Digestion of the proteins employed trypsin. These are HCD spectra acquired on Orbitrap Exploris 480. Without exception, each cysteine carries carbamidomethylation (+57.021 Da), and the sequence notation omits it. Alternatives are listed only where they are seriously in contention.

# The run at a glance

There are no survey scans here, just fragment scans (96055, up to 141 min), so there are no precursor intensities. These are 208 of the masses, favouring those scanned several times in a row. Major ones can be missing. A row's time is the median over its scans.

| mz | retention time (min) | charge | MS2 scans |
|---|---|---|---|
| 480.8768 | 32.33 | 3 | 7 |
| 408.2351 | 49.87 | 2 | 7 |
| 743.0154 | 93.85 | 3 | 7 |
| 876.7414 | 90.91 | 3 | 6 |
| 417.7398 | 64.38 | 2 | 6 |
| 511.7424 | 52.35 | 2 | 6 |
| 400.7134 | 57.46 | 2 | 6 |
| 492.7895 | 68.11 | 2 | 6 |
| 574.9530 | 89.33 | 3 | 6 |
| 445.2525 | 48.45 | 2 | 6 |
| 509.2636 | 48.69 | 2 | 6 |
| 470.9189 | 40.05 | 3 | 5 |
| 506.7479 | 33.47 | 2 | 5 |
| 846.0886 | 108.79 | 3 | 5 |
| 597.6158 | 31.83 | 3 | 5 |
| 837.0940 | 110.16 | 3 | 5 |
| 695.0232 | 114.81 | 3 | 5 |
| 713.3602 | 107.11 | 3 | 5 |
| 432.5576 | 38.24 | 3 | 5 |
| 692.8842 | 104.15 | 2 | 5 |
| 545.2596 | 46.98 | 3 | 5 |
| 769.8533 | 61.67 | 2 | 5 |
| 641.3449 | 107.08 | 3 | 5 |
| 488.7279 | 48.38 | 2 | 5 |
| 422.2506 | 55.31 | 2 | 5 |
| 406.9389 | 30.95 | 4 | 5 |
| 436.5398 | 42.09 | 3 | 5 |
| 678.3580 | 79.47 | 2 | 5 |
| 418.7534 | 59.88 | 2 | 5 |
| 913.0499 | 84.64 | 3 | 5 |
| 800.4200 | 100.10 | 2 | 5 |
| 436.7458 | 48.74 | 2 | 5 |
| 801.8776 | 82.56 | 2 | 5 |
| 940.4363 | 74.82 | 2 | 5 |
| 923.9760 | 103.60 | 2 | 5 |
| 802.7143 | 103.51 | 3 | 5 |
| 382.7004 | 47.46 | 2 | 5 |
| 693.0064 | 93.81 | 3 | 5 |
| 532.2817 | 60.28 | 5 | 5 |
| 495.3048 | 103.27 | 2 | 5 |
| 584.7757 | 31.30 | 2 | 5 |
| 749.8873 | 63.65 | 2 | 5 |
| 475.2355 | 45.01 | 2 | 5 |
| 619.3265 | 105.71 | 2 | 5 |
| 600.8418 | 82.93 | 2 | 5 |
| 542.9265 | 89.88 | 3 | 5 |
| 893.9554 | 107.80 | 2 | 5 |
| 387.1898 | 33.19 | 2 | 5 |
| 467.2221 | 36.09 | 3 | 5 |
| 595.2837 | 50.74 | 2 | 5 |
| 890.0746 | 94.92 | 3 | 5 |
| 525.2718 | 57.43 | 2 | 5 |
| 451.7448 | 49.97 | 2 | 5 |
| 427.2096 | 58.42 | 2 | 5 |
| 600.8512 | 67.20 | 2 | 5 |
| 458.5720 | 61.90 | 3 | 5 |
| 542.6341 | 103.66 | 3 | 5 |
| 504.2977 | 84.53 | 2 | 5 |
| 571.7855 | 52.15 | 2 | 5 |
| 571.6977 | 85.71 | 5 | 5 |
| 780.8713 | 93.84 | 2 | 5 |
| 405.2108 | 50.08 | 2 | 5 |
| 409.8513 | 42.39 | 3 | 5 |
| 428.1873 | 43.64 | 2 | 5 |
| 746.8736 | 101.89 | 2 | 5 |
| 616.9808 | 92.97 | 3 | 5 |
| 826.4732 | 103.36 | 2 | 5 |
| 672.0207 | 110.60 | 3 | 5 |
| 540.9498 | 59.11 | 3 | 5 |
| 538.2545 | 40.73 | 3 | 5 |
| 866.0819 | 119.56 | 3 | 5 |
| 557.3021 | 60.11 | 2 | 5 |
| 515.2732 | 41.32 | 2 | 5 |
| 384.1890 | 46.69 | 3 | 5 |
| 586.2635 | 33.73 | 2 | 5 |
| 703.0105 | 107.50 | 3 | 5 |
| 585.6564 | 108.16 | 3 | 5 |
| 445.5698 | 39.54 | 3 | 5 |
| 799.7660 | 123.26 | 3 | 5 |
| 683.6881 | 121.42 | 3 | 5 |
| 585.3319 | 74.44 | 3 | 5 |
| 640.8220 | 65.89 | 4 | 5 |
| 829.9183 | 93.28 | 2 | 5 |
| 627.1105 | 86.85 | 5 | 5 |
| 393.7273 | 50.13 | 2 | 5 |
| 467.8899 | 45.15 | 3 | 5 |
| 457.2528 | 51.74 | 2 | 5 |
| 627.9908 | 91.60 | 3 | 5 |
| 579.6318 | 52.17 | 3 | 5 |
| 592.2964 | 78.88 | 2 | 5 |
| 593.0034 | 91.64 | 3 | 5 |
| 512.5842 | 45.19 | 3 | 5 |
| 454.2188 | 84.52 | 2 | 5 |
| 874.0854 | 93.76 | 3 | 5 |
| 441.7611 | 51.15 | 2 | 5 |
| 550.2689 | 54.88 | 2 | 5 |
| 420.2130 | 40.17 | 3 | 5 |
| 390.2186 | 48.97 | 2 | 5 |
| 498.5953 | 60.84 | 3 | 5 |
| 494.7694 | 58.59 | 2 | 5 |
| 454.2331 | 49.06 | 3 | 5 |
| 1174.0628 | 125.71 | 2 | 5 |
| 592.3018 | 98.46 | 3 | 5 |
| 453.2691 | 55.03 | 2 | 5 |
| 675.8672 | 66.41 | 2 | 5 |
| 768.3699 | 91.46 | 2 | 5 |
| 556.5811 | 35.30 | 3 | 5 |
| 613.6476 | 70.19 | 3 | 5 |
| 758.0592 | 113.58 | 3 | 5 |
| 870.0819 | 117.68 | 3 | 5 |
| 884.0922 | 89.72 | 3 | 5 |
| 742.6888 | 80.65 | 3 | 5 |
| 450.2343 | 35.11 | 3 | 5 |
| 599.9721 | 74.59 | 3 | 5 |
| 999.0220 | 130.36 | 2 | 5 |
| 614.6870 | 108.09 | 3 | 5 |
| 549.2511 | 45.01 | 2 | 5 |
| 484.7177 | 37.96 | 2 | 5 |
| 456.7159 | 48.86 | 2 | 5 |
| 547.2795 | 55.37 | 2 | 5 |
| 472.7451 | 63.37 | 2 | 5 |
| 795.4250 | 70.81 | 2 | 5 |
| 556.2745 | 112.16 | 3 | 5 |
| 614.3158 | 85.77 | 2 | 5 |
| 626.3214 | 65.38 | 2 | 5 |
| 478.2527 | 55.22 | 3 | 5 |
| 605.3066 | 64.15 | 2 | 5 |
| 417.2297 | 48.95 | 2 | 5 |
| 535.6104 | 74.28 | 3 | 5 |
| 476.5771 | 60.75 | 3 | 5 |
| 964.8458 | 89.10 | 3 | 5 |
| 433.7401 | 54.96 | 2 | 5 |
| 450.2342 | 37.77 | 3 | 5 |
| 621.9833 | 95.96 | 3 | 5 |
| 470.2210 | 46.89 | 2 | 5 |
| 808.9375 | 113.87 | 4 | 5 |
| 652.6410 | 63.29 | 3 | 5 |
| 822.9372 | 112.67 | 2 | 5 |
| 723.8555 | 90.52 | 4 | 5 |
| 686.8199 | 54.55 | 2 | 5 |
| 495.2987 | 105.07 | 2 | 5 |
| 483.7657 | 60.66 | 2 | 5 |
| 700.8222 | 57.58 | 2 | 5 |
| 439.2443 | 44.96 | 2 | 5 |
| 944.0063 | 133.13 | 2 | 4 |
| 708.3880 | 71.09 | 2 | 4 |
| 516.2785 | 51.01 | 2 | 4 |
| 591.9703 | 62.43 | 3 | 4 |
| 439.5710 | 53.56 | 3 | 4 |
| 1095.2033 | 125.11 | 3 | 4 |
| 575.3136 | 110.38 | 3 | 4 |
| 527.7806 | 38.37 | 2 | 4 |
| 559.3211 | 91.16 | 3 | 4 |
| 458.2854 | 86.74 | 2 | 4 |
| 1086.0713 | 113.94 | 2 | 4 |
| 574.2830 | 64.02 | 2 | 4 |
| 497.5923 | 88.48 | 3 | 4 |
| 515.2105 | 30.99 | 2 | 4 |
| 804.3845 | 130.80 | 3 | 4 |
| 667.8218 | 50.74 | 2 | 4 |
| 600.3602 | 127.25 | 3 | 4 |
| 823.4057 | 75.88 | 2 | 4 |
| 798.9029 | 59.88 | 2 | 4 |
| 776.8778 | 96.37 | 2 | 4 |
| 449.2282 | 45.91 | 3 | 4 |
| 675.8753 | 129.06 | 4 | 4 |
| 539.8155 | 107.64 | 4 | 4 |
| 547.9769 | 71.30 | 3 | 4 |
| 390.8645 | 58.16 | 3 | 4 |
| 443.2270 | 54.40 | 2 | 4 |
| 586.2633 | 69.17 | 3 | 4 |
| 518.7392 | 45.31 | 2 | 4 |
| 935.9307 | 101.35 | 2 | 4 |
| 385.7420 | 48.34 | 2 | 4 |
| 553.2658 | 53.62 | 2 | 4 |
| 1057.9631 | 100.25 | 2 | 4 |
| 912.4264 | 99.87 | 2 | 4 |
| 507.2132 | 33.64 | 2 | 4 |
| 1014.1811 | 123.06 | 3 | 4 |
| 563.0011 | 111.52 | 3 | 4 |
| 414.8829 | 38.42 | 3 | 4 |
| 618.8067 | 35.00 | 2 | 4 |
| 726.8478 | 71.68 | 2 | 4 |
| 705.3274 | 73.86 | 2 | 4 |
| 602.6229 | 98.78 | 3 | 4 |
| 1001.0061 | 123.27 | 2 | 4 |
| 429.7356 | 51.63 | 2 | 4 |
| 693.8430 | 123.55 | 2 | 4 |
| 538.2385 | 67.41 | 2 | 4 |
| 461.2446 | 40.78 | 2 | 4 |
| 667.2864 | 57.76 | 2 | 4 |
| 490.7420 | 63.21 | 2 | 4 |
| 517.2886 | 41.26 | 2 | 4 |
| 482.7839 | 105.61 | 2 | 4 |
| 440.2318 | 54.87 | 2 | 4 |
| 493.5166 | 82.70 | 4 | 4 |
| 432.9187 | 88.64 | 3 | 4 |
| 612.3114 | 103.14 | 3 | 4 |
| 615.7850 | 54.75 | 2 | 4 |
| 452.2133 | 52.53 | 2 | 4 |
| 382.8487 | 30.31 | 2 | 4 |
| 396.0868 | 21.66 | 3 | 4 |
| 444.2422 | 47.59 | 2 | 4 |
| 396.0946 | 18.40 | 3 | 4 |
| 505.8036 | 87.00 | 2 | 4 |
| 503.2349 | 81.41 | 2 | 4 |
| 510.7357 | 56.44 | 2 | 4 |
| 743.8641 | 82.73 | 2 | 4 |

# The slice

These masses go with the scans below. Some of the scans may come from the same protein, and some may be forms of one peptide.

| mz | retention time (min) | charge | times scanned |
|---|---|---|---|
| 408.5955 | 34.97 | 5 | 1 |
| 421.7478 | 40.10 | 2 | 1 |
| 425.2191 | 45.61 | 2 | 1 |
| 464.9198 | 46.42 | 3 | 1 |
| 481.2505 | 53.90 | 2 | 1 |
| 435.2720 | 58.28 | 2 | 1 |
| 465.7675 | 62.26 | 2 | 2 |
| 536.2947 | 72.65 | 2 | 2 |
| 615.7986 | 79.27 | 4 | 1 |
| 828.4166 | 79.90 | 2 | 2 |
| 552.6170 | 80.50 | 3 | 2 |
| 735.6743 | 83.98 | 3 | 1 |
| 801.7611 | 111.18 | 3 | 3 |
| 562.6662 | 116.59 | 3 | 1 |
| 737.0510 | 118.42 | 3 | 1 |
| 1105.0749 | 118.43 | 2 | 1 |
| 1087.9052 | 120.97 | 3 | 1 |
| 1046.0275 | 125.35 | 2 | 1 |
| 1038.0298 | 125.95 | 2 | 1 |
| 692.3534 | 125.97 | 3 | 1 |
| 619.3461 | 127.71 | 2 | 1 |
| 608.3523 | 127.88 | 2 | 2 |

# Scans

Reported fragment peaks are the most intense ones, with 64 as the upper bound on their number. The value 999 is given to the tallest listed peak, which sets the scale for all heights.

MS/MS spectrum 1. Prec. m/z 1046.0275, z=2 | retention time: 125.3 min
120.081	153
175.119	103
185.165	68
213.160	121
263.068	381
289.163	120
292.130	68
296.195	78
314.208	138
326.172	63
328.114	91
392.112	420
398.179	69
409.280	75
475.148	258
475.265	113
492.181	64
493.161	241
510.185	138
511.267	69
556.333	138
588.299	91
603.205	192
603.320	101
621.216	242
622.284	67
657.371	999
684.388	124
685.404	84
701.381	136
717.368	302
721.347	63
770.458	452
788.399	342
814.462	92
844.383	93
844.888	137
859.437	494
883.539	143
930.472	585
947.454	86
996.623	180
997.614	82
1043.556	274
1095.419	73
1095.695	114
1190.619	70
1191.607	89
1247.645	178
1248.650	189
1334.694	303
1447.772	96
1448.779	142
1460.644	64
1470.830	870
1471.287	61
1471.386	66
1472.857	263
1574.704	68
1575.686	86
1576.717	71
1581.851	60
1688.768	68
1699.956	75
Top hit: M[+15.9949]DETQPDYVLILPWNIK (99%)
Annotated peaks: 263.068 = b2; 328.114 = b3-CH4SO; 392.112 = b3; 475.148 = b4-H2O; 493.161 = b4; 511.267 = int(LPWN); 588.299 = int(PDYVL); 603.205 = b5-H2O; 621.216 = b5; 657.371 = y5; 701.381 = int(PDYVLI); 770.458 = y6; 883.539 = y7; 996.623 = y8; 1095.419 = b9; 1095.695 = y9; 1470.830 = y12; 1581.851 = y13-NH3; 1699.956 = y14
Apparently also in the isolation window: LVTLEQSSGDDEDANLLSGFIAAANQSVNR, charge 3, m/z 1045.51; its peaks: 175.119 = y1; 213.160 = b2; 289.163 = y2; 314.208 = b3; 475.265 = y4; 556.333 = b5; 603.320 = y5; 684.388 = b6; 717.368 = y6; 788.399 = y7; 859.437 = y8; 930.472 = y9; 1043.556 = y10; 1190.619 = y11; 1247.645 = y12; 1447.772 = y14; 1460.644 = b14

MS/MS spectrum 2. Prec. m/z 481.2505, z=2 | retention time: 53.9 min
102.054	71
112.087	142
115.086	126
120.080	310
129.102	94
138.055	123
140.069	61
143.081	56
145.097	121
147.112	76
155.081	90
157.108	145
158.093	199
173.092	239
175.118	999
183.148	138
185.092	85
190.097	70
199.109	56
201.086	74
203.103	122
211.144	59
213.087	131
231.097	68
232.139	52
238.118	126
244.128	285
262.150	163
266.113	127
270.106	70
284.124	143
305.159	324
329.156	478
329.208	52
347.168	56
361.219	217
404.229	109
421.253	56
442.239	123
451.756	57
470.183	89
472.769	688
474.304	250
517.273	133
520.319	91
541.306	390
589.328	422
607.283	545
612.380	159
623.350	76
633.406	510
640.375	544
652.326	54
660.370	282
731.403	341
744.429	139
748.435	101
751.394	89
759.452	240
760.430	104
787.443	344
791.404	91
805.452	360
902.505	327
Top hit: ETAADLVSR (99%)
Annotated peaks: 102.054 = a1; 112.087 = imm R-NH3; 157.108 = y1-H2O; 158.093 = y1-NH3; 175.118 = y1; 203.103 = a2; 213.087 = b2-H2O; 231.097 = b2; 244.128 = int(TAA); 262.150 = y2; 284.124 = b3-H2O; 361.219 = y3; 470.183 = b5-H2O; 474.304 = y4; 589.328 = y5; 660.370 = y6; 731.403 = y7
Apparently also in the isolation window: RGDIVVFR, charge 2, m/z 481.28; its peaks: 329.156 = b3; 421.253 = y3; 442.239 = b4; 520.319 = y4; 541.306 = b5; 633.406 = y5; 640.375 = b6; 748.435 = y6; 787.443 = b7; 805.452 = y7

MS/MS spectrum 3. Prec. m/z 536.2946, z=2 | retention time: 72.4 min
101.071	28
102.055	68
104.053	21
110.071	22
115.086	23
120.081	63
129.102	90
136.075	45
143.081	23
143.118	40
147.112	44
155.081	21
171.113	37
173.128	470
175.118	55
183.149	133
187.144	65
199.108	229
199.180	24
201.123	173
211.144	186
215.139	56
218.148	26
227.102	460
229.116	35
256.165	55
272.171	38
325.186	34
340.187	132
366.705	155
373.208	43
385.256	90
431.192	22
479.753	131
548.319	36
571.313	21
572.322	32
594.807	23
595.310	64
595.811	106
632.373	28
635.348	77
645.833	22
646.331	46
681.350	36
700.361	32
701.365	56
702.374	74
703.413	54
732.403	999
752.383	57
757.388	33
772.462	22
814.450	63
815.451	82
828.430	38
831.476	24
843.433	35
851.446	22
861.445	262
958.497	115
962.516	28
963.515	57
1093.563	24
Top hit: LPEPSYPLR (99%)
Annotated peaks: 102.055 = imm E; 136.075 = imm Y; 175.118 = y1; 183.149 = a2; 199.108 = int(PE-CO); 211.144 = b2; 227.102 = int(PE); 340.187 = b3; 366.705 = y6^2+; 385.256 = y3; 479.753 = y8^2+; 548.319 = y4; 635.348 = y5; 732.403 = y6; 843.433 = y7-H2O; 861.445 = y7; 958.497 = y8

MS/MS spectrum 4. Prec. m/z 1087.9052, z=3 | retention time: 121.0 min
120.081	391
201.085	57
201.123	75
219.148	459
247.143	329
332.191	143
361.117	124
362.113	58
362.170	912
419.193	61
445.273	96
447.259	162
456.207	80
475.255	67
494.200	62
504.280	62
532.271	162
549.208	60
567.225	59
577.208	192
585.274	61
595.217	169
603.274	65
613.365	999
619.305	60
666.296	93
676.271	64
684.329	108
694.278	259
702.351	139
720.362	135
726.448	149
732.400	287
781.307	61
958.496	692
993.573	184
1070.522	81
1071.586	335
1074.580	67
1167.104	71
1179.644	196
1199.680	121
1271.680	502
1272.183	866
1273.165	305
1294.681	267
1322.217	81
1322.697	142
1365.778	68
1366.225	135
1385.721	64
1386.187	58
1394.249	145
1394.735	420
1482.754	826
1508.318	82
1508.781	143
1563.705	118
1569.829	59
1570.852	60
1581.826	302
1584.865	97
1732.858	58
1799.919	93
Top hit: FVDLGSTPLANAYLTEEQLKLPEPSYPLR (90%)
Annotated peaks: 120.081 = imm F; 219.148 = a2; 247.143 = b2; 362.170 = b3; 447.259 = a4; 475.255 = b4; 504.280 = a5; 532.271 = b5; 619.305 = b6; 702.351 = b7-H2O; 720.362 = b7; 732.400 = y6; 958.496 = y8; 1071.586 = y9; 1199.680 = y10; 1271.680 = y22^2+; 1272.183 = y22^2+ 13C; 1322.217 = y23^2+; 1385.721 = y25-NH3^2+; 1394.249 = y25^2+; 1799.919 = y15

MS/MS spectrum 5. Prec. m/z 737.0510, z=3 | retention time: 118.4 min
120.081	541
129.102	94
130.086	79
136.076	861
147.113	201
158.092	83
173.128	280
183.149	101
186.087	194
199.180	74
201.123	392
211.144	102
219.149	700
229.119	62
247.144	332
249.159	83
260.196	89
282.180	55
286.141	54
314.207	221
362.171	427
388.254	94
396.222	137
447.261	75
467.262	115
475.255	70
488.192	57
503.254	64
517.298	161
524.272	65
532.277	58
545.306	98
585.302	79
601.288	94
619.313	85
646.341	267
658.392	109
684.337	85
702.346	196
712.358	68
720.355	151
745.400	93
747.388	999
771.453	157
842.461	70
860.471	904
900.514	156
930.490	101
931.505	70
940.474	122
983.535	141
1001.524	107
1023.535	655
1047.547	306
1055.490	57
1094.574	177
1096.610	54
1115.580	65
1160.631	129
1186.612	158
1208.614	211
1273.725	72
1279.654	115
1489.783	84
Compared with scan 4, the neutral mass is about 1052.56 Da lighter. The peaks in common include scan 4's b2, b3, b4, b5, b6 and b7. Moved by the same mass, divided by the ion's charge: that scan's y10 to 147.113 (y1 here), y22^2+ to 745.400 (y13^2+ here).
Top hit: FVDLGSTPLANAYLTEEQLK (99%)
Annotated peaks: 120.081 = imm F; 129.102 = y1-H2O; 130.086 = y1-NH3; 136.076 = imm Y; 147.113 = y1; 158.092 = int(AN-CO); 183.149 = int(PL-CO); 186.087 = int(AN); 211.144 = int(PL); 219.149 = a2; 229.119 = int(DL); 247.144 = b2; 260.196 = y2; 282.180 = int(PLA); 286.141 = int(DLG); 362.171 = b3; 388.254 = y3; 396.222 = int(PLAN); 447.261 = a4; 467.262 = int(PLANA); 475.255 = b4; 517.298 = y4; 532.277 = b5; 619.313 = b6; 646.341 = y5; 702.346 = b7-H2O; 720.355 = b7; 745.400 = y13^2+; 747.388 = y6; 842.461 = y7-H2O; 860.471 = y7; 930.490 = b9; 1001.524 = b10; 1023.535 = y8; 1094.574 = y9; 1115.580 = b11; 1186.612 = b12; 1208.614 = y10; 1279.654 = y11; 1489.783 = y13
Apparently also in the isolation window: TVLIM[+15.9949]ELINNVAK, charge 2, m/z 737.42; its peaks: 201.123 = b2; 314.207 = b3; 545.306 = y5; 658.392 = y6; 900.514 = y8; 1047.547 = y9; 1160.631 = y10; 1273.725 = y11

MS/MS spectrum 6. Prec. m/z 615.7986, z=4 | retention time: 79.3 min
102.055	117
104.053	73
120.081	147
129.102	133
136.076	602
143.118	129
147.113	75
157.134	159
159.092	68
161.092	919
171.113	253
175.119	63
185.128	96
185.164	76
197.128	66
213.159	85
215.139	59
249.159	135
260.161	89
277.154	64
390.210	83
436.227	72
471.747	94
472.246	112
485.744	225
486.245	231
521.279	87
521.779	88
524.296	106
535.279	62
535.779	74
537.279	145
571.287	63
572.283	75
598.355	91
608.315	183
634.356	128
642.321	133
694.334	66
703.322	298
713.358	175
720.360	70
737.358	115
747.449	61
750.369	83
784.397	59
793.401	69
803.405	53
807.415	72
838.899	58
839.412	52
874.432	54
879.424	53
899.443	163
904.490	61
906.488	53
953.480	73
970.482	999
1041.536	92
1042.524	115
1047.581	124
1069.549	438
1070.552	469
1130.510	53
Top hit: VRADEAAAGFDKVETYEAFQSR (90%)
Annotated peaks: 102.055 = imm E; 120.081 = b2-NH3^2+; 136.076 = imm Y; 175.119 = y1; 390.210 = y3; 485.744 = b10-H2O^2+; 486.245 = b10-H2O^2+ 13C; 537.279 = y4; 571.287 = b5; 608.315 = y5; 642.321 = b6; 713.358 = b7; 737.358 = y6; 784.397 = b8; 838.899 = y14^2+; 970.482 = b10-H2O; 1130.510 = y9

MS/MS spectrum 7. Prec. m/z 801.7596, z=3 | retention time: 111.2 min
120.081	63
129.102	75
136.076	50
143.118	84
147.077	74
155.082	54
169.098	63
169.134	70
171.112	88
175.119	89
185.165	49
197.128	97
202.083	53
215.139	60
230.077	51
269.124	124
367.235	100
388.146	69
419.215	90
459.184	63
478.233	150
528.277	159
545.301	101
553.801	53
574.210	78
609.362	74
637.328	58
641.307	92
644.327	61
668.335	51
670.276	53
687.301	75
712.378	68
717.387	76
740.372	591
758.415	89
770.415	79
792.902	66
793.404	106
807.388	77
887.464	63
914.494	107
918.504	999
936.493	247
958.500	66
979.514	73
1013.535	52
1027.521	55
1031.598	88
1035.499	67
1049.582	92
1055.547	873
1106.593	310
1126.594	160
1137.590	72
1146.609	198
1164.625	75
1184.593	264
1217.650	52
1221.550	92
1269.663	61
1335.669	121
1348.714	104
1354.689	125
Top hit: HFVEAGVPVLGIEPAENVAEVAR (99%)
Annotated peaks: 120.081 = imm F; 143.118 = int(LG-CO); 169.098 = int(PA); 169.134 = int(VP-CO); 171.112 = int(LG); 175.119 = y1; 197.128 = int(VP); 367.235 = int(PVLG); 419.215 = b8^2+; 528.277 = y10^2+; 545.301 = y5; 553.801 = b11^2+; 609.362 = int(PVLGIE); 641.307 = b6; 712.378 = a7; 740.372 = b7; 758.415 = y7; 887.464 = y8; 936.493 = b9; 958.500 = y9; 1049.582 = b10; 1055.547 = y10; 1106.593 = b11; 1184.593 = y11; 1348.714 = b13; 1354.689 = y13

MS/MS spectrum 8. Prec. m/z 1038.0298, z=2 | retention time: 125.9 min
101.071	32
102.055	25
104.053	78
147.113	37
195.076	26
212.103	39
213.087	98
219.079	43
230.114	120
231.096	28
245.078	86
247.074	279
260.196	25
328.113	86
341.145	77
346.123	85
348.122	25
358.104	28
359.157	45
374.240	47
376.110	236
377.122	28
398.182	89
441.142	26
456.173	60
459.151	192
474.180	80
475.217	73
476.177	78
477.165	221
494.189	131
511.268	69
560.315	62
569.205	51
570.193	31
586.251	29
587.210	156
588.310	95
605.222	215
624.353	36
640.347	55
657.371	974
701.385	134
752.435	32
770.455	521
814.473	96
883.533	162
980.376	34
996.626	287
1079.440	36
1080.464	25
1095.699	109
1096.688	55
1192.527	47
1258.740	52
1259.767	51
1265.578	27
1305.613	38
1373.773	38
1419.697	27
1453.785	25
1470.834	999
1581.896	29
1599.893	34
Compared with scan 1, this peptide measures about 16.00 Da lighter. The peaks in common include that scan's y5, y6, y7, y8, y9 and y12. Shifted by that mass: that scan's b2 to 247.074, b3 to 376.110, b4 to 477.165, b5 to 605.222, b9 to 1079.440.
Top hit: MDETQPDYVLILPWNIK (99%)
Annotated peaks: 101.071 = imm Q; 102.055 = imm E; 104.053 = imm M; 147.113 = y1; 212.103 = int(TQ-H2O); 213.087 = int(PD); 219.079 = a2; 230.114 = int(TQ); 231.096 = int(ET); 245.078 = int(DE); 247.074 = b2; 260.196 = y2; 328.113 = int(DET-H2O); 341.145 = int(QPD); 346.123 = int(DET); 348.122 = a3; 358.104 = b3-H2O; 359.157 = int(ETQ); 374.240 = y3; 376.110 = b3; 398.182 = int(PWN); 459.151 = b4-H2O; 474.180 = int(DETQ); 475.217 = int(PDYV); 477.165 = b4; 511.268 = int(LPWN); 560.315 = y4; 587.210 = b5-H2O; 605.222 = b5; 640.347 = y5-NH3; 657.371 = y5; 701.385 = int(PDYVLI); 770.455 = y6; 883.533 = y7; 980.376 = b8; 996.626 = y8; 1079.440 = b9; 1095.699 = y9; 1192.527 = b10; 1258.740 = y10; 1305.613 = b11; 1373.773 = y11; 1453.785 = y12-NH3; 1470.834 = y12; 1581.896 = y13-NH3

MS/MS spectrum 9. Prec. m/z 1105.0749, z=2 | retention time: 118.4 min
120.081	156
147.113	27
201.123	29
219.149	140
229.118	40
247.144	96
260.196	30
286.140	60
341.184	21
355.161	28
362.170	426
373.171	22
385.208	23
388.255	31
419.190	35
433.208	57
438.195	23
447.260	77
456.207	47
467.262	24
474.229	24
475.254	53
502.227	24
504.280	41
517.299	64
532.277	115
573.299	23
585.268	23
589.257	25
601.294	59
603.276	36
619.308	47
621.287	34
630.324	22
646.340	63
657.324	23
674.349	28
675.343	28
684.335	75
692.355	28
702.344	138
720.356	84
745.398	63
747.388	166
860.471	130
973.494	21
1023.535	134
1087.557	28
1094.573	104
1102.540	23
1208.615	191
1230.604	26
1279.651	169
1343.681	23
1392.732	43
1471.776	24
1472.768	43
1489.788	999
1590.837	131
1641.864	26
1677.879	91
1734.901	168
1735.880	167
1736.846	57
Same neutral mass as scan 5, at another charge and at about the same time. The peaks in common include scan 5's y6, y7, y8, y9, y10, y11, y13 and y13^2+.
Top hit: FVDLGSTPLANAYLTEEQLK (99%)
Annotated peaks: 120.081 = imm F; 147.113 = y1; 201.123 = int(DL-CO); 219.149 = a2; 229.118 = int(DL); 247.144 = b2; 260.196 = y2; 286.140 = int(DLG); 362.170 = b3; 373.171 = int(DLGS); 385.208 = int(VDLG); 388.255 = y3; 447.260 = a4; 467.262 = int(PLANA); 475.254 = b4; 504.280 = a5; 517.299 = y4; 532.277 = b5; 601.294 = b6-H2O; 619.308 = b6; 630.324 = int(PLANAY); 646.340 = y5; 702.344 = b7-H2O; 720.356 = b7; 745.398 = y13^2+; 747.388 = y6; 860.471 = y7; 973.494 = y18-NH3^2+; 1023.535 = y8; 1094.573 = y9; 1208.615 = y10; 1279.651 = y11; 1392.732 = y12; 1471.776 = y13-H2O; 1472.768 = y13-NH3; 1489.788 = y13; 1590.837 = y14; 1677.879 = y15; 1734.901 = y16

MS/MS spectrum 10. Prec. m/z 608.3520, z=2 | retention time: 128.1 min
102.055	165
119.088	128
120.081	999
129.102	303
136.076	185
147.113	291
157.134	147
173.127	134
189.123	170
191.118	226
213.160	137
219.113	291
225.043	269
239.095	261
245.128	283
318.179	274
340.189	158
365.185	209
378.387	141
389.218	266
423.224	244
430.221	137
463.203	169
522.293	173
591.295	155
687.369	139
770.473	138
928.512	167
Top hit: FAVAVPELTVLG (90%)
Annotated peaks: 102.055 = imm E; 120.081 = imm F; 189.123 = y2; 191.118 = a2; 219.113 = b2; 318.179 = b3; 340.189 = int(PEL); 389.218 = b4; 928.512 = b9

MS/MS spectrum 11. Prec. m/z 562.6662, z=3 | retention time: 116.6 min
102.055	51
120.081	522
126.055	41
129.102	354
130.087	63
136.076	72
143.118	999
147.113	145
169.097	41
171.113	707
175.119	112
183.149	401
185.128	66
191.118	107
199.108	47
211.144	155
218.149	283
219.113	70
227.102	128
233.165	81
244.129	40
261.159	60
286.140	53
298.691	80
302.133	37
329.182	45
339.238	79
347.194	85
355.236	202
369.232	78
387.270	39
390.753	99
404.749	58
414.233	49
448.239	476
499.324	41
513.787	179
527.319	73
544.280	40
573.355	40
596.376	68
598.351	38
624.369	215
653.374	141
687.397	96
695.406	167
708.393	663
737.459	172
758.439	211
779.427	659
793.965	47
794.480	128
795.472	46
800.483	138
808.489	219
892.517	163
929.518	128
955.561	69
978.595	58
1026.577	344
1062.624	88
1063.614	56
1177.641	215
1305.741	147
Top hit: VAPIKDGLLAFLTEAK (98%)
Annotated peaks: 102.055 = imm E; 120.081 = imm F; 129.102 = y1-H2O; 130.087 = y1-NH3; 143.118 = a2; 147.113 = y1; 169.097 = int(AP); 171.113 = b2; 183.149 = int(PI-CO); 185.128 = int(LA); 191.118 = int(AF-CO); 211.144 = int(PI); 218.149 = y2; 219.113 = int(AF); 233.165 = int(FL-CO); 244.129 = int(KD); 261.159 = int(FL); 286.140 = int(DGL); 302.133 = int(TEA); 329.182 = y3-H2O; 339.238 = int(PIK); 347.194 = y3; 355.236 = int(GLLA); 414.233 = int(IKDG); 448.239 = y4; 596.376 = a6; 624.369 = b6; 653.374 = y12^2+; 708.393 = y6; 758.439 = y14^2+; 779.427 = y7; 793.965 = y15^2+; 794.480 = b8; 892.517 = y8; 978.595 = b10; 1062.624 = y10; 1177.641 = y11; 1305.741 = y12

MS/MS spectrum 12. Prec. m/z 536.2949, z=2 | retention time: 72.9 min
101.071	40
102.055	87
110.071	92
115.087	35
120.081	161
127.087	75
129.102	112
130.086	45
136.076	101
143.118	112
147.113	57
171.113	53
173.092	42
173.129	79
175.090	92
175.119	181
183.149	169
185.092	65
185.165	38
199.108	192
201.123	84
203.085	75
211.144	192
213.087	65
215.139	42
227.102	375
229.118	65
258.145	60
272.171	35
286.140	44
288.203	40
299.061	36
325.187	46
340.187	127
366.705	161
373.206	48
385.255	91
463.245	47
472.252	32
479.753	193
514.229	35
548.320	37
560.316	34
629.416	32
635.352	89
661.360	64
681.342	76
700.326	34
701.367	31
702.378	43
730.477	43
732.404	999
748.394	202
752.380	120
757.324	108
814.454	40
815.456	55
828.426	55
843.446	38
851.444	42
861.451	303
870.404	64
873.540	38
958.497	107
Same precursor as scan 3 and at about the same time. The peaks in common include that scan's y3, y4, y5, y6, y6^2+, y7, y8 and y8^2+.
Top hit: LPEPSYPLR (99%)
Annotated peaks: 102.055 = imm E; 136.076 = imm Y; 175.119 = y1; 183.149 = a2; 185.092 = int(PS); 199.108 = int(PE-CO); 211.144 = b2; 227.102 = int(PE); 288.203 = y2; 340.187 = b3; 366.705 = y6^2+; 385.255 = y3; 479.753 = y8^2+; 548.320 = y4; 635.352 = y5; 732.404 = y6; 861.451 = y7; 958.497 = y8

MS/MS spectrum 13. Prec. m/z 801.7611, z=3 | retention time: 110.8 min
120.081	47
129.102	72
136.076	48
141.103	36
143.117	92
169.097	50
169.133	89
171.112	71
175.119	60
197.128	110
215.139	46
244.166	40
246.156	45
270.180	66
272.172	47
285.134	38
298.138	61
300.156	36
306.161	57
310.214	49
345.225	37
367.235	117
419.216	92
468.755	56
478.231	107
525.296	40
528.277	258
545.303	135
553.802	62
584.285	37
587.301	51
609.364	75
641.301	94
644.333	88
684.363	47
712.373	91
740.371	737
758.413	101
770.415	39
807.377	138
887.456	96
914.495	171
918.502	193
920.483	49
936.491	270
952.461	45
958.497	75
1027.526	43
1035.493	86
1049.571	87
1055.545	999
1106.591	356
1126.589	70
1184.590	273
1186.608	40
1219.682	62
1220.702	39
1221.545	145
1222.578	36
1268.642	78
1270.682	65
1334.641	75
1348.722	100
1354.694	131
The same precursor as scan 7 and at about the same time. The peaks in common include scan 7's y5, y7, y8, y9, y10, y10^2+, y11 and y13.
Top hit: HFVEAGVPVLGIEPAENVAEVAR (99%)
Annotated peaks: 120.081 = imm F; 141.103 = int(PA-CO); 143.117 = int(LG-CO); 169.097 = int(PA); 169.133 = int(VP-CO); 171.112 = int(LG); 175.119 = y1; 197.128 = int(VP); 246.156 = y2; 285.134 = b2; 298.138 = int(EPA); 300.156 = int(VEA); 310.214 = int(PVL); 345.225 = y3; 367.235 = int(PVLG); 419.216 = b8^2+; 468.755 = b9^2+; 525.296 = b10^2+; 528.277 = y10^2+; 545.303 = y5; 553.802 = b11^2+; 584.285 = b5; 641.301 = b6; 712.373 = a7; 740.371 = b7; 758.413 = y7; 887.456 = y8; 936.491 = b9; 958.497 = y9; 1049.571 = b10; 1055.545 = y10; 1106.591 = b11; 1184.590 = y11; 1219.682 = b12; 1348.722 = b13; 1354.694 = y13
Apparently also in the isolation window: VGILDADIYGPSMPR, charge 2, m/z 802.41; its peaks: 270.180 = b3; 272.172 = y2; 807.377 = y7; 1035.493 = y9; 1334.641 = y12

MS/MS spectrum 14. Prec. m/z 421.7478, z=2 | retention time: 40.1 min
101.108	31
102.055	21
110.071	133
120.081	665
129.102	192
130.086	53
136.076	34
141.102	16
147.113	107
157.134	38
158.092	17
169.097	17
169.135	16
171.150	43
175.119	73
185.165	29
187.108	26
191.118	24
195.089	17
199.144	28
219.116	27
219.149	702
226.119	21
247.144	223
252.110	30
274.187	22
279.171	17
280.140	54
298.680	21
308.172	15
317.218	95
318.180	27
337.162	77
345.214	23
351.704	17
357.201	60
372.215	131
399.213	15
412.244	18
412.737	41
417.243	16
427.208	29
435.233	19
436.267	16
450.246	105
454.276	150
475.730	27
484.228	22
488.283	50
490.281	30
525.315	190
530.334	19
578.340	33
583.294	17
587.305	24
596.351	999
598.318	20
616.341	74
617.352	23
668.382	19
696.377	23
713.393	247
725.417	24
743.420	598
Top hit: VFAAHGLK (99%)
Annotated peaks: 101.108 = imm K; 110.071 = imm H; 120.081 = imm F; 129.102 = y1-H2O; 130.086 = y1-NH3; 147.113 = y1; 195.089 = int(HG); 219.149 = a2; 247.144 = b2; 280.140 = int(AAH); 298.680 = y6^2+; 308.172 = int(HGL); 317.218 = y3; 318.180 = b3; 337.162 = int(AAHG); 372.215 = y7^2+; 427.208 = int(FAAH); 436.267 = y4-H2O; 454.276 = y4; 525.315 = y5; 583.294 = b6; 596.351 = y6; 696.377 = b7; 743.420 = y7

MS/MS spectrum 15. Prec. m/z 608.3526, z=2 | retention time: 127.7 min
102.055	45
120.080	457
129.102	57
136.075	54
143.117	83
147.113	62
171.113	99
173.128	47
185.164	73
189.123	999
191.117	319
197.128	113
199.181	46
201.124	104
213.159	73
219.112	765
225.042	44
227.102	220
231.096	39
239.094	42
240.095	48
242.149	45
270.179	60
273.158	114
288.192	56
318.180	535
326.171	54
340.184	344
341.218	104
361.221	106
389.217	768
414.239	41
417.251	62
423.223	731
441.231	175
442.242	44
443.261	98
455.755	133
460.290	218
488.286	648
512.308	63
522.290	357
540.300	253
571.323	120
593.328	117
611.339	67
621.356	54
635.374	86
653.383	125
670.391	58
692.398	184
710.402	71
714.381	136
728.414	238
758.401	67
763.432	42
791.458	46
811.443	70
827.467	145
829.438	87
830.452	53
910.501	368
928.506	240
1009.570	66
Same precursor as scan 10 and at about the same time. The peaks in common include scan 10's b2, b3, b4, b9 and y2.
Top hit: FAVAVPELTVLG (99%)
Annotated peaks: 102.055 = imm E; 120.080 = imm F; 171.113 = y2-H2O; 173.128 = int(TV-CO); 185.164 = int(VL-CO); 189.123 = y2; 191.117 = a2; 197.128 = int(VP); 201.124 = int(TV); 213.159 = int(VL); 219.112 = b2; 227.102 = int(PE); 242.149 = int(AVA); 270.179 = y3-H2O; 288.192 = y3; 318.180 = b3; 326.171 = int(VPE); 340.184 = int(PEL); 341.218 = int(AVAV); 361.221 = a4; 389.217 = b4; 441.231 = int(PELT); 460.290 = a5; 488.286 = b5; 540.300 = int(PELTV); 653.383 = int(PELTVL); 710.402 = y7-H2O; 714.381 = b7; 728.414 = y7; 827.467 = b8; 910.501 = b9-H2O; 928.506 = b9; 1009.570 = b10-H2O

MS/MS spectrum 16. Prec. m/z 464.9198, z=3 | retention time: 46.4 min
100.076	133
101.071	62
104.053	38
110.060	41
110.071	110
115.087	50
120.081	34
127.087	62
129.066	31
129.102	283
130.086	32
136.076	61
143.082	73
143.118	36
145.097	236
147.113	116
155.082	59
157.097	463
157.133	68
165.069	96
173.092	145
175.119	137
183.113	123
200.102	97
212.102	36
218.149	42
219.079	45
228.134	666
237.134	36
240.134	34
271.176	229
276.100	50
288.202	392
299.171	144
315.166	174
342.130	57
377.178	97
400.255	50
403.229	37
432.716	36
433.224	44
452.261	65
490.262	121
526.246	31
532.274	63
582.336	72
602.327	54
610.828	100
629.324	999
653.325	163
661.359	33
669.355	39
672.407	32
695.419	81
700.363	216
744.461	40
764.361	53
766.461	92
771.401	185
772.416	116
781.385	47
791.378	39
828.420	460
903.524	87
Top hit: ATSMVHAIGHGLAK (99%)
Annotated peaks: 104.053 = imm M; 110.071 = imm H; 129.102 = y1-H2O; 130.086 = y1-NH3; 145.097 = a2; 147.113 = y1; 155.082 = b2-H2O; 173.092 = b2; 218.149 = y2; 452.261 = y9^2+; 582.336 = y6; 610.828 = y12^2+; 661.359 = y13^2+; 695.419 = y7; 766.461 = y8; 903.524 = y9
Apparently also in the isolation window: VGAAPEDIR, charge 2, m/z 464.25; its peaks: 157.097 = b2; 175.119 = y1; 228.134 = b3; 288.202 = y2; 299.171 = b4; 403.229 = y3; 532.274 = y4; 629.324 = y5; 700.363 = y6; 771.401 = y7; 828.420 = y8

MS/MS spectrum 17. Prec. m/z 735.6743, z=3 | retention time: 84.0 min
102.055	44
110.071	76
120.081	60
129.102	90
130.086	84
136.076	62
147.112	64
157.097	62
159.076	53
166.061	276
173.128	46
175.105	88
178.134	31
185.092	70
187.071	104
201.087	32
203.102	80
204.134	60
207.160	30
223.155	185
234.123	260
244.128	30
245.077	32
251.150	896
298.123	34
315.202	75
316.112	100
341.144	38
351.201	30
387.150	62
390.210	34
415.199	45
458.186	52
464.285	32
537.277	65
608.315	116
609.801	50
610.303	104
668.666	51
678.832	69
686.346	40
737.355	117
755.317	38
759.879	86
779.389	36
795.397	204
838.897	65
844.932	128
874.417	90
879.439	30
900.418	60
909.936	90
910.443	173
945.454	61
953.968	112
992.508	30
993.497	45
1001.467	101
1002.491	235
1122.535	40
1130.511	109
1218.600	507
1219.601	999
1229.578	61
Relative to scan 6, this peptide measures about 255.16 Da lighter. The peaks in common include that scan's y3, y4, y5, y6, y9 and y14^2+. Moved by the same mass: that scan's b6 to 387.150 (b4 here), b7 to 458.186 (b5 here).
Top hit: ADEAAAGFDKVETYEAFQSR (99%)
Annotated peaks: 102.055 = imm E; 120.081 = imm F; 136.076 = imm Y; 159.076 = a2; 187.071 = b2; 316.112 = b3; 387.150 = b4; 390.210 = y3; 458.186 = b5; 537.277 = y4; 608.315 = y5; 737.355 = y6; 838.897 = y14^2+; 874.417 = y15^2+; 900.418 = y7; 909.936 = y16^2+; 910.443 = y16^2+ 13C; 945.454 = y17^2+; 1001.467 = y8; 1130.511 = y9; 1229.578 = y10
Apparently also in the isolation window: LHPENVAEDLFGK, charge 2, m/z 734.88; its peaks: 147.112 = y1; 204.134 = y2; 251.150 = b2; 351.201 = y3; 464.285 = y4; 779.389 = y7; 992.508 = y9; 1218.600 = y11

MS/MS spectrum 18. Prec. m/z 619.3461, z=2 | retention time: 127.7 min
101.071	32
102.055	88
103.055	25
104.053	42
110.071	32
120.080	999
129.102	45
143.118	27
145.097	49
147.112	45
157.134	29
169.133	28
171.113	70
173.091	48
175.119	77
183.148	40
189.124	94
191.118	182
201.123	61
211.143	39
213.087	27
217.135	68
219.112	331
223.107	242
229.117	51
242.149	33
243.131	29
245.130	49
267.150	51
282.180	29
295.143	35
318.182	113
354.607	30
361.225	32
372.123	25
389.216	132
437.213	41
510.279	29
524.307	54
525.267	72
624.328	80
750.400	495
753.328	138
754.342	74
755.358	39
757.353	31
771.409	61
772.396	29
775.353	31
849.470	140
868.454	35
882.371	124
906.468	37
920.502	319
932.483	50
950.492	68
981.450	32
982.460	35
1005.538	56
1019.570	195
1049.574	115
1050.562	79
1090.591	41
Compared with scan 15, the neutral mass is about 21.99 Da heavier. Recurring here: scan 15's b2, b3, b4 and y2. Moved by the same mass: that scan's b9 to 950.492, y7 to 750.400.
Top hit: FAVAVPELTVLG plus a sodium ion in place of a proton (+21.982 Da), site not determined (90%)
Annotated peaks: 120.080 = imm F; 171.113 = y2-H2O; 189.124 = y2; 191.118 = a2; 201.123 = int(TV); 219.112 = b2; 242.149 = int(AVA); 318.182 = b3; 361.225 = a4; 389.216 = b4; 750.400 = y7; 849.470 = y8; 920.502 = y9; 932.483 = b9-H2O; 950.492 = b9; 1019.570 = y10; 1049.574 = b10; 1090.591 = y11

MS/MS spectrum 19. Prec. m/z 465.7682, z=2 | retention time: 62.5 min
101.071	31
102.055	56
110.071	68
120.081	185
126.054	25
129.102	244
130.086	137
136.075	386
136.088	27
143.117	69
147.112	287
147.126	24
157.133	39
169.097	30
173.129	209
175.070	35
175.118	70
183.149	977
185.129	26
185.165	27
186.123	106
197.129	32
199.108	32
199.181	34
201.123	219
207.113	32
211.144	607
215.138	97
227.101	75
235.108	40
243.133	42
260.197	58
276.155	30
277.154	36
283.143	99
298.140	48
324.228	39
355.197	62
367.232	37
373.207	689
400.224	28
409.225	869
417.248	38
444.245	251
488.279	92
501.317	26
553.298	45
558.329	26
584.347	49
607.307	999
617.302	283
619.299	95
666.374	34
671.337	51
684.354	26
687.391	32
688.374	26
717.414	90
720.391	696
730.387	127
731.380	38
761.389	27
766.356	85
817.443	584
Top hit: LPIYAPEK (99%)
Annotated peaks: 102.055 = imm E; 129.102 = y1-H2O; 130.086 = y1-NH3; 136.075 = imm Y; 147.112 = y1; 169.097 = int(AP); 183.149 = a2; 199.108 = int(PE-CO); 207.113 = int(YA-CO); 211.144 = b2; 227.101 = int(PE); 235.108 = int(YA); 276.155 = y2; 277.154 = int(IY); 298.140 = int(APE); 324.228 = b3; 355.197 = y3-H2O; 373.207 = y3; 400.224 = y7-H2O^2+; 409.225 = y7^2+; 444.245 = y4; 558.329 = b5; 607.307 = y5; 671.337 = int(PIYAPE); 720.391 = y6; 817.443 = y7

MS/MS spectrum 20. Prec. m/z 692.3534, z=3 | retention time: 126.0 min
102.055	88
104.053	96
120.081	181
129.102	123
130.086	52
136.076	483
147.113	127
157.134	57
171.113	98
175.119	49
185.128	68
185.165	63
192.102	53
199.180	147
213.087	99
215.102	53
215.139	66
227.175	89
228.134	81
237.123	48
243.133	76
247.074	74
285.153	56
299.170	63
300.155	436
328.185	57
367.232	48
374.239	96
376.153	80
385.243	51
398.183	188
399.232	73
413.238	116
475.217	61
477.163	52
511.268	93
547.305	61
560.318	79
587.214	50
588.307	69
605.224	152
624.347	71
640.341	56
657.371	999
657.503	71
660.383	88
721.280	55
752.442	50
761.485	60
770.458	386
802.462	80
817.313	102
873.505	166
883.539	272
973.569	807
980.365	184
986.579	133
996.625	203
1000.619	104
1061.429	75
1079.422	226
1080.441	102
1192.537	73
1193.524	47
The same neutral mass as scan 8, at another charge and at about the same time. Shared peaks include scan 8's b9, y1, y3, y4, y5, y6, y7 and y8.
Top hit: MDETQPDYVLILPWNIK (99%)
Annotated peaks: 102.055 = imm E; 104.053 = imm M; 129.102 = y1-H2O; 130.086 = y1-NH3; 136.076 = imm Y; 147.113 = y1; 199.180 = int(LI-CO); 213.087 = int(PD); 227.175 = int(LI); 228.134 = int(NI); 247.074 = b2; 374.239 = y3; 398.183 = int(PWN); 475.217 = int(PDYV); 477.163 = b4; 511.268 = int(LPWN); 560.318 = y4; 587.214 = b5-H2O; 605.224 = b5; 640.341 = y5-NH3; 657.371 = y5; 770.458 = y6; 883.539 = y7; 980.365 = b8; 996.625 = y8; 1061.429 = b9-H2O; 1079.422 = b9

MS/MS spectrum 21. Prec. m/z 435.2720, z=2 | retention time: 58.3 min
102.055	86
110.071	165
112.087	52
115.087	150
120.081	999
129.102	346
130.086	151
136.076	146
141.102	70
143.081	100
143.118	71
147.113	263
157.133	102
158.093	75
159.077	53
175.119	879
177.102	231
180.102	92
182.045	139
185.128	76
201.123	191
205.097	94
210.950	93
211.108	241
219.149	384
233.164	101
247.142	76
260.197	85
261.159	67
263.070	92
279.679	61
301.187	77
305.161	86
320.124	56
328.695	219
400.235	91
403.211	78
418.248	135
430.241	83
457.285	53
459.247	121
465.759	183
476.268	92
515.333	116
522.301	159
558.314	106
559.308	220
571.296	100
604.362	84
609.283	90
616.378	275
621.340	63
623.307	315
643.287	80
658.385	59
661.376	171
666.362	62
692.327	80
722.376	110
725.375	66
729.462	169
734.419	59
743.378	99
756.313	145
Top hit: unassigned

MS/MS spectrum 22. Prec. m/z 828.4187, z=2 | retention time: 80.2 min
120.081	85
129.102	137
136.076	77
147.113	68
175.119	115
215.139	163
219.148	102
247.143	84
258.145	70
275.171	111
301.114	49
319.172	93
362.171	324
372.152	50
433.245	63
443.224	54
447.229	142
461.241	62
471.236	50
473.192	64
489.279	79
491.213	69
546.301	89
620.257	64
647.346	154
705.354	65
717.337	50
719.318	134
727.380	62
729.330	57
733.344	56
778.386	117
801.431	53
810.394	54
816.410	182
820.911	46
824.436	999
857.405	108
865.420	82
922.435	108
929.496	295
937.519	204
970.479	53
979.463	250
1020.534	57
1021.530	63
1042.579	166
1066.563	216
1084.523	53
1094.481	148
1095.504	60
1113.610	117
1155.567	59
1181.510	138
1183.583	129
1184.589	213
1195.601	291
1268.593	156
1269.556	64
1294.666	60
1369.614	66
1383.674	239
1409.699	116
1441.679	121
Top hit: VFDVEELPTHGGSLR (99%)
Annotated peaks: 120.081 = imm F; 175.119 = y1; 219.148 = a2; 247.143 = b2; 258.145 = int(GSL); 362.171 = b3; 433.245 = a4; 443.224 = b4-H2O; 461.241 = b4; 489.279 = y5; 491.213 = int(FDVE); 705.354 = y13^2+; 719.318 = b6; 727.380 = y7; 824.436 = y8; 937.519 = y9; 1066.563 = y10; 1195.601 = y11; 1294.666 = y12; 1409.699 = y13
Apparently also in the isolation window: KLSDGSEVLLATSSDGGSMTVQSGR, charge 3, m/z 828.07; its peaks: 319.172 = y3; 447.229 = y4; 546.301 = y5; 647.346 = y6; 717.337 = b7; 778.386 = y7; 816.410 = b8; 865.420 = y8; 922.435 = y9; 929.496 = b9; 979.463 = y10; 1042.579 = b10; 1094.481 = y11; 1113.610 = b11

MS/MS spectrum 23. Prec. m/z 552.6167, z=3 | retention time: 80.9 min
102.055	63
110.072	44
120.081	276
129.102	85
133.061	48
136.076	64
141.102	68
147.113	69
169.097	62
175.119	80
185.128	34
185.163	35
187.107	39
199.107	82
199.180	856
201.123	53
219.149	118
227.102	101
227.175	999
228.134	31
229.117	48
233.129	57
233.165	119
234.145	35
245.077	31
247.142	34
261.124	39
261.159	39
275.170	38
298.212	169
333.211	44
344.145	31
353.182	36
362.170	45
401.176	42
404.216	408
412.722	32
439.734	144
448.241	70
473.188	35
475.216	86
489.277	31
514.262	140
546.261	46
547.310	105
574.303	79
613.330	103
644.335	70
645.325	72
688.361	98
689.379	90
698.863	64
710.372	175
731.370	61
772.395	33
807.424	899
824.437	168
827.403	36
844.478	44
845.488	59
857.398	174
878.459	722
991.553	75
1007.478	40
Same neutral mass as scan 22, in a different charge state. The peaks in common include scan 22's b2, b3, y1, y5 and y8.
Top hit: VFDVEELPTHGGSLR (90%)
Annotated peaks: 102.055 = imm E; 110.072 = imm H; 120.081 = imm F; 175.119 = y1; 219.149 = a2; 247.142 = b2; 344.145 = int(DVE); 362.170 = b3; 412.722 = y8^2+; 473.188 = int(DVEE); 489.277 = y5; 824.437 = y8
Apparently also in the isolation window: LLAPYVDVSK, charge 2, m/z 552.82; its peaks: 147.113 = y1; 227.175 = b2; 234.145 = y2; 298.212 = b3; 333.211 = y3; 448.241 = y4; 547.310 = y5; 710.372 = y6; 807.424 = y7; 878.459 = y8

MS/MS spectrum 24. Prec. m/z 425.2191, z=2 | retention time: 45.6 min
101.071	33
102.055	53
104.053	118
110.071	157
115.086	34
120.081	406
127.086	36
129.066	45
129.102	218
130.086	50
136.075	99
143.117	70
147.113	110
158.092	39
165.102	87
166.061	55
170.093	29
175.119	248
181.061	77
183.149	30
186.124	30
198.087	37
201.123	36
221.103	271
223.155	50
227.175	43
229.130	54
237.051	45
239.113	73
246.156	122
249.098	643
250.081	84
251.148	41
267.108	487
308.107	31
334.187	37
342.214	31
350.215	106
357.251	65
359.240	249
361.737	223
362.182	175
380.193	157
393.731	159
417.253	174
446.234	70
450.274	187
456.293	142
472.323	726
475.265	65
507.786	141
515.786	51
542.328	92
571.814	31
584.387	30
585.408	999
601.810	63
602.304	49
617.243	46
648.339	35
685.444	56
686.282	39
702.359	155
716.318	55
Top hit: FCNAPLK (90%)
Annotated peaks: 120.081 = imm F; 129.102 = y1-H2O; 130.086 = y1-NH3; 147.113 = y1; 308.107 = b2; 357.251 = y3; 542.328 = y5; 702.359 = y6

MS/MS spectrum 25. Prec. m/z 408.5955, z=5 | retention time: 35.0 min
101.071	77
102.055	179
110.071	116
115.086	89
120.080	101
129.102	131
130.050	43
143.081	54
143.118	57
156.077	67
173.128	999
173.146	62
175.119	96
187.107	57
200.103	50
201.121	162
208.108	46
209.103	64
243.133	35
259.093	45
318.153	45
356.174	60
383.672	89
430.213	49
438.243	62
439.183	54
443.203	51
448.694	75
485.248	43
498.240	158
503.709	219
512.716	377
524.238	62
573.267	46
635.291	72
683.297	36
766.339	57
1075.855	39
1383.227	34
Top hit: no confident match

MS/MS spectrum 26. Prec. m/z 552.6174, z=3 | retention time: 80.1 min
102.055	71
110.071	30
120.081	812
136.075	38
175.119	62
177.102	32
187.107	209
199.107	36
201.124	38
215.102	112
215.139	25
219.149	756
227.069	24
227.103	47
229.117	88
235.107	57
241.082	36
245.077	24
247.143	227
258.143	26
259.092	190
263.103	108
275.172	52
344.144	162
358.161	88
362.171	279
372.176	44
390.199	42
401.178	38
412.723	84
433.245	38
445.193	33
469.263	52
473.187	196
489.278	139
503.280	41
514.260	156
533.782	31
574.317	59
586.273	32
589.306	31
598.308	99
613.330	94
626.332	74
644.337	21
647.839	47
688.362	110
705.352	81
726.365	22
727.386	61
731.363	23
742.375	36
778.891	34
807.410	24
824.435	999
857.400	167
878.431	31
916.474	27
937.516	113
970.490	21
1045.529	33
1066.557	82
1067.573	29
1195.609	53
Same precursor as scan 23. Shared peaks include that scan's b2, b3, y1, y5, y8 and y8^2+.
Top hit: VFDVEELPTHGGSLR (99%)
Annotated peaks: 102.055 = imm E; 110.071 = imm H; 120.081 = imm F; 175.119 = y1; 187.107 = int(DV-CO); 199.107 = int(PT); 201.124 = int(SL); 215.102 = int(DV); 219.149 = a2; 229.117 = int(VE); 235.107 = int(FD-CO); 241.082 = int(EE-H2O); 247.143 = b2; 258.143 = int(GSL); 259.092 = int(EE); 263.103 = int(FD); 344.144 = int(DVE); 358.161 = int(VEE); 362.171 = b3; 372.176 = int(EEL); 412.723 = y8^2+; 469.263 = y9^2+; 473.187 = int(DVEE); 489.278 = y5; 533.782 = y10^2+; 589.306 = y11-H2O^2+; 598.308 = y11^2+; 626.332 = y6; 647.839 = y12^2+; 705.352 = y13^2+; 727.386 = y7; 778.891 = y14^2+; 807.410 = y8-NH3; 824.435 = y8; 937.516 = y9; 1066.557 = y10; 1195.609 = y11
Apparently also in the isolation window: RDEIVEDLNALDQK, charge 3, m/z 553.29; its peaks: 275.172 = y2; 390.199 = y3; 401.178 = b3; 503.280 = y4; 514.260 = b4; 574.317 = y5; 613.330 = b5; 688.362 = y6; 742.375 = b6; 857.400 = b7; 916.474 = y8

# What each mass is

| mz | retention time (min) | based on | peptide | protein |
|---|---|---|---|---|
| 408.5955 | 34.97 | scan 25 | not assigned | - |
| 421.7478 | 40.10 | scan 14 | VFAAHGLK | Methyltransferase (Q1MMR8) |
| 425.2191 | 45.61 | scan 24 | FCNAPLK | Methyltransferase (Q1MMR8) |
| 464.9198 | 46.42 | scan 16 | ATSMVHAIGHGLAK | Methyltransferase (Q1MMR8) |
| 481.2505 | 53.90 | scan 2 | ETAADLVSR | Methyltransferase (Q1MMR8) |
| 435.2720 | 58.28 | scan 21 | not assigned | - |
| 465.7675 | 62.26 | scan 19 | LPIYAPEK | Methyltransferase (Q1MMR8) |
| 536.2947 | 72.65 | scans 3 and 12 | LPEPSYPLR | Methyltransferase (Q1MMR8) |
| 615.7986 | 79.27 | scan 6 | VRADEAAAGFDKVETYEAFQSR | Methyltransferase (Q1MMR8) |
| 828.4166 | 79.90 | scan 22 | VFDVEELPTHGGSLR | Methyltransferase (Q1MMR8) |
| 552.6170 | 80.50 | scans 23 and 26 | VFDVEELPTHGGSLR | Methyltransferase (Q1MMR8) |
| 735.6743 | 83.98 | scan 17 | ADEAAAGFDKVETYEAFQSR | Methyltransferase (Q1MMR8) |
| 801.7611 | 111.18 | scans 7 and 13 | HFVEAGVPVLGIEPAENVAEVAR | Methyltransferase (Q1MMR8) |
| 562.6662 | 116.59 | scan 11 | VAPIKDGLLAFLTEAK | Methyltransferase (Q1MMR8) |
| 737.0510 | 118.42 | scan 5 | FVDLGSTPLANAYLTEEQLK | Methyltransferase (Q1MMR8) |
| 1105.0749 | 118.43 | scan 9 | FVDLGSTPLANAYLTEEQLK | Methyltransferase (Q1MMR8) |
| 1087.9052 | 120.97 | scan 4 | FVDLGSTPLANAYLTEEQLKLPEPSYPLR | Methyltransferase (Q1MMR8) |
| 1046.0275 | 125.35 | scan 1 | M[+15.9949]DETQPDYVLILPWNIK | Methyltransferase (Q1MMR8) |
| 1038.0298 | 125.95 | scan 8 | MDETQPDYVLILPWNIK | Methyltransferase (Q1MMR8) |
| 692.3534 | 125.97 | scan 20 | MDETQPDYVLILPWNIK | Methyltransferase (Q1MMR8) |
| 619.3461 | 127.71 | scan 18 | FAVAVPELTVLG + a sodium ion in place of a proton (+21.982 Da) (site open) | Methyltransferase (Q1MMR8) |
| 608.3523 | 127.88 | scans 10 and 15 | FAVAVPELTVLG | Methyltransferase (Q1MMR8) |

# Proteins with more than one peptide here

- Scans 1, 2, 3, 4, 5, 6, 7, 8, 9, 10, 11, 12, 13, 14, 15, 16, 17, 18, 19, 20, 22, 23, 24 and 26: 15 peptides of Methyltransferase (RL0244, Q1MMR8, Rhizobium johnstonii). These scans cover residues 8-14, 17-45, 116-138, 152-160, 231-253, 259-310, 359-383 and 400-411 of its 411 residues.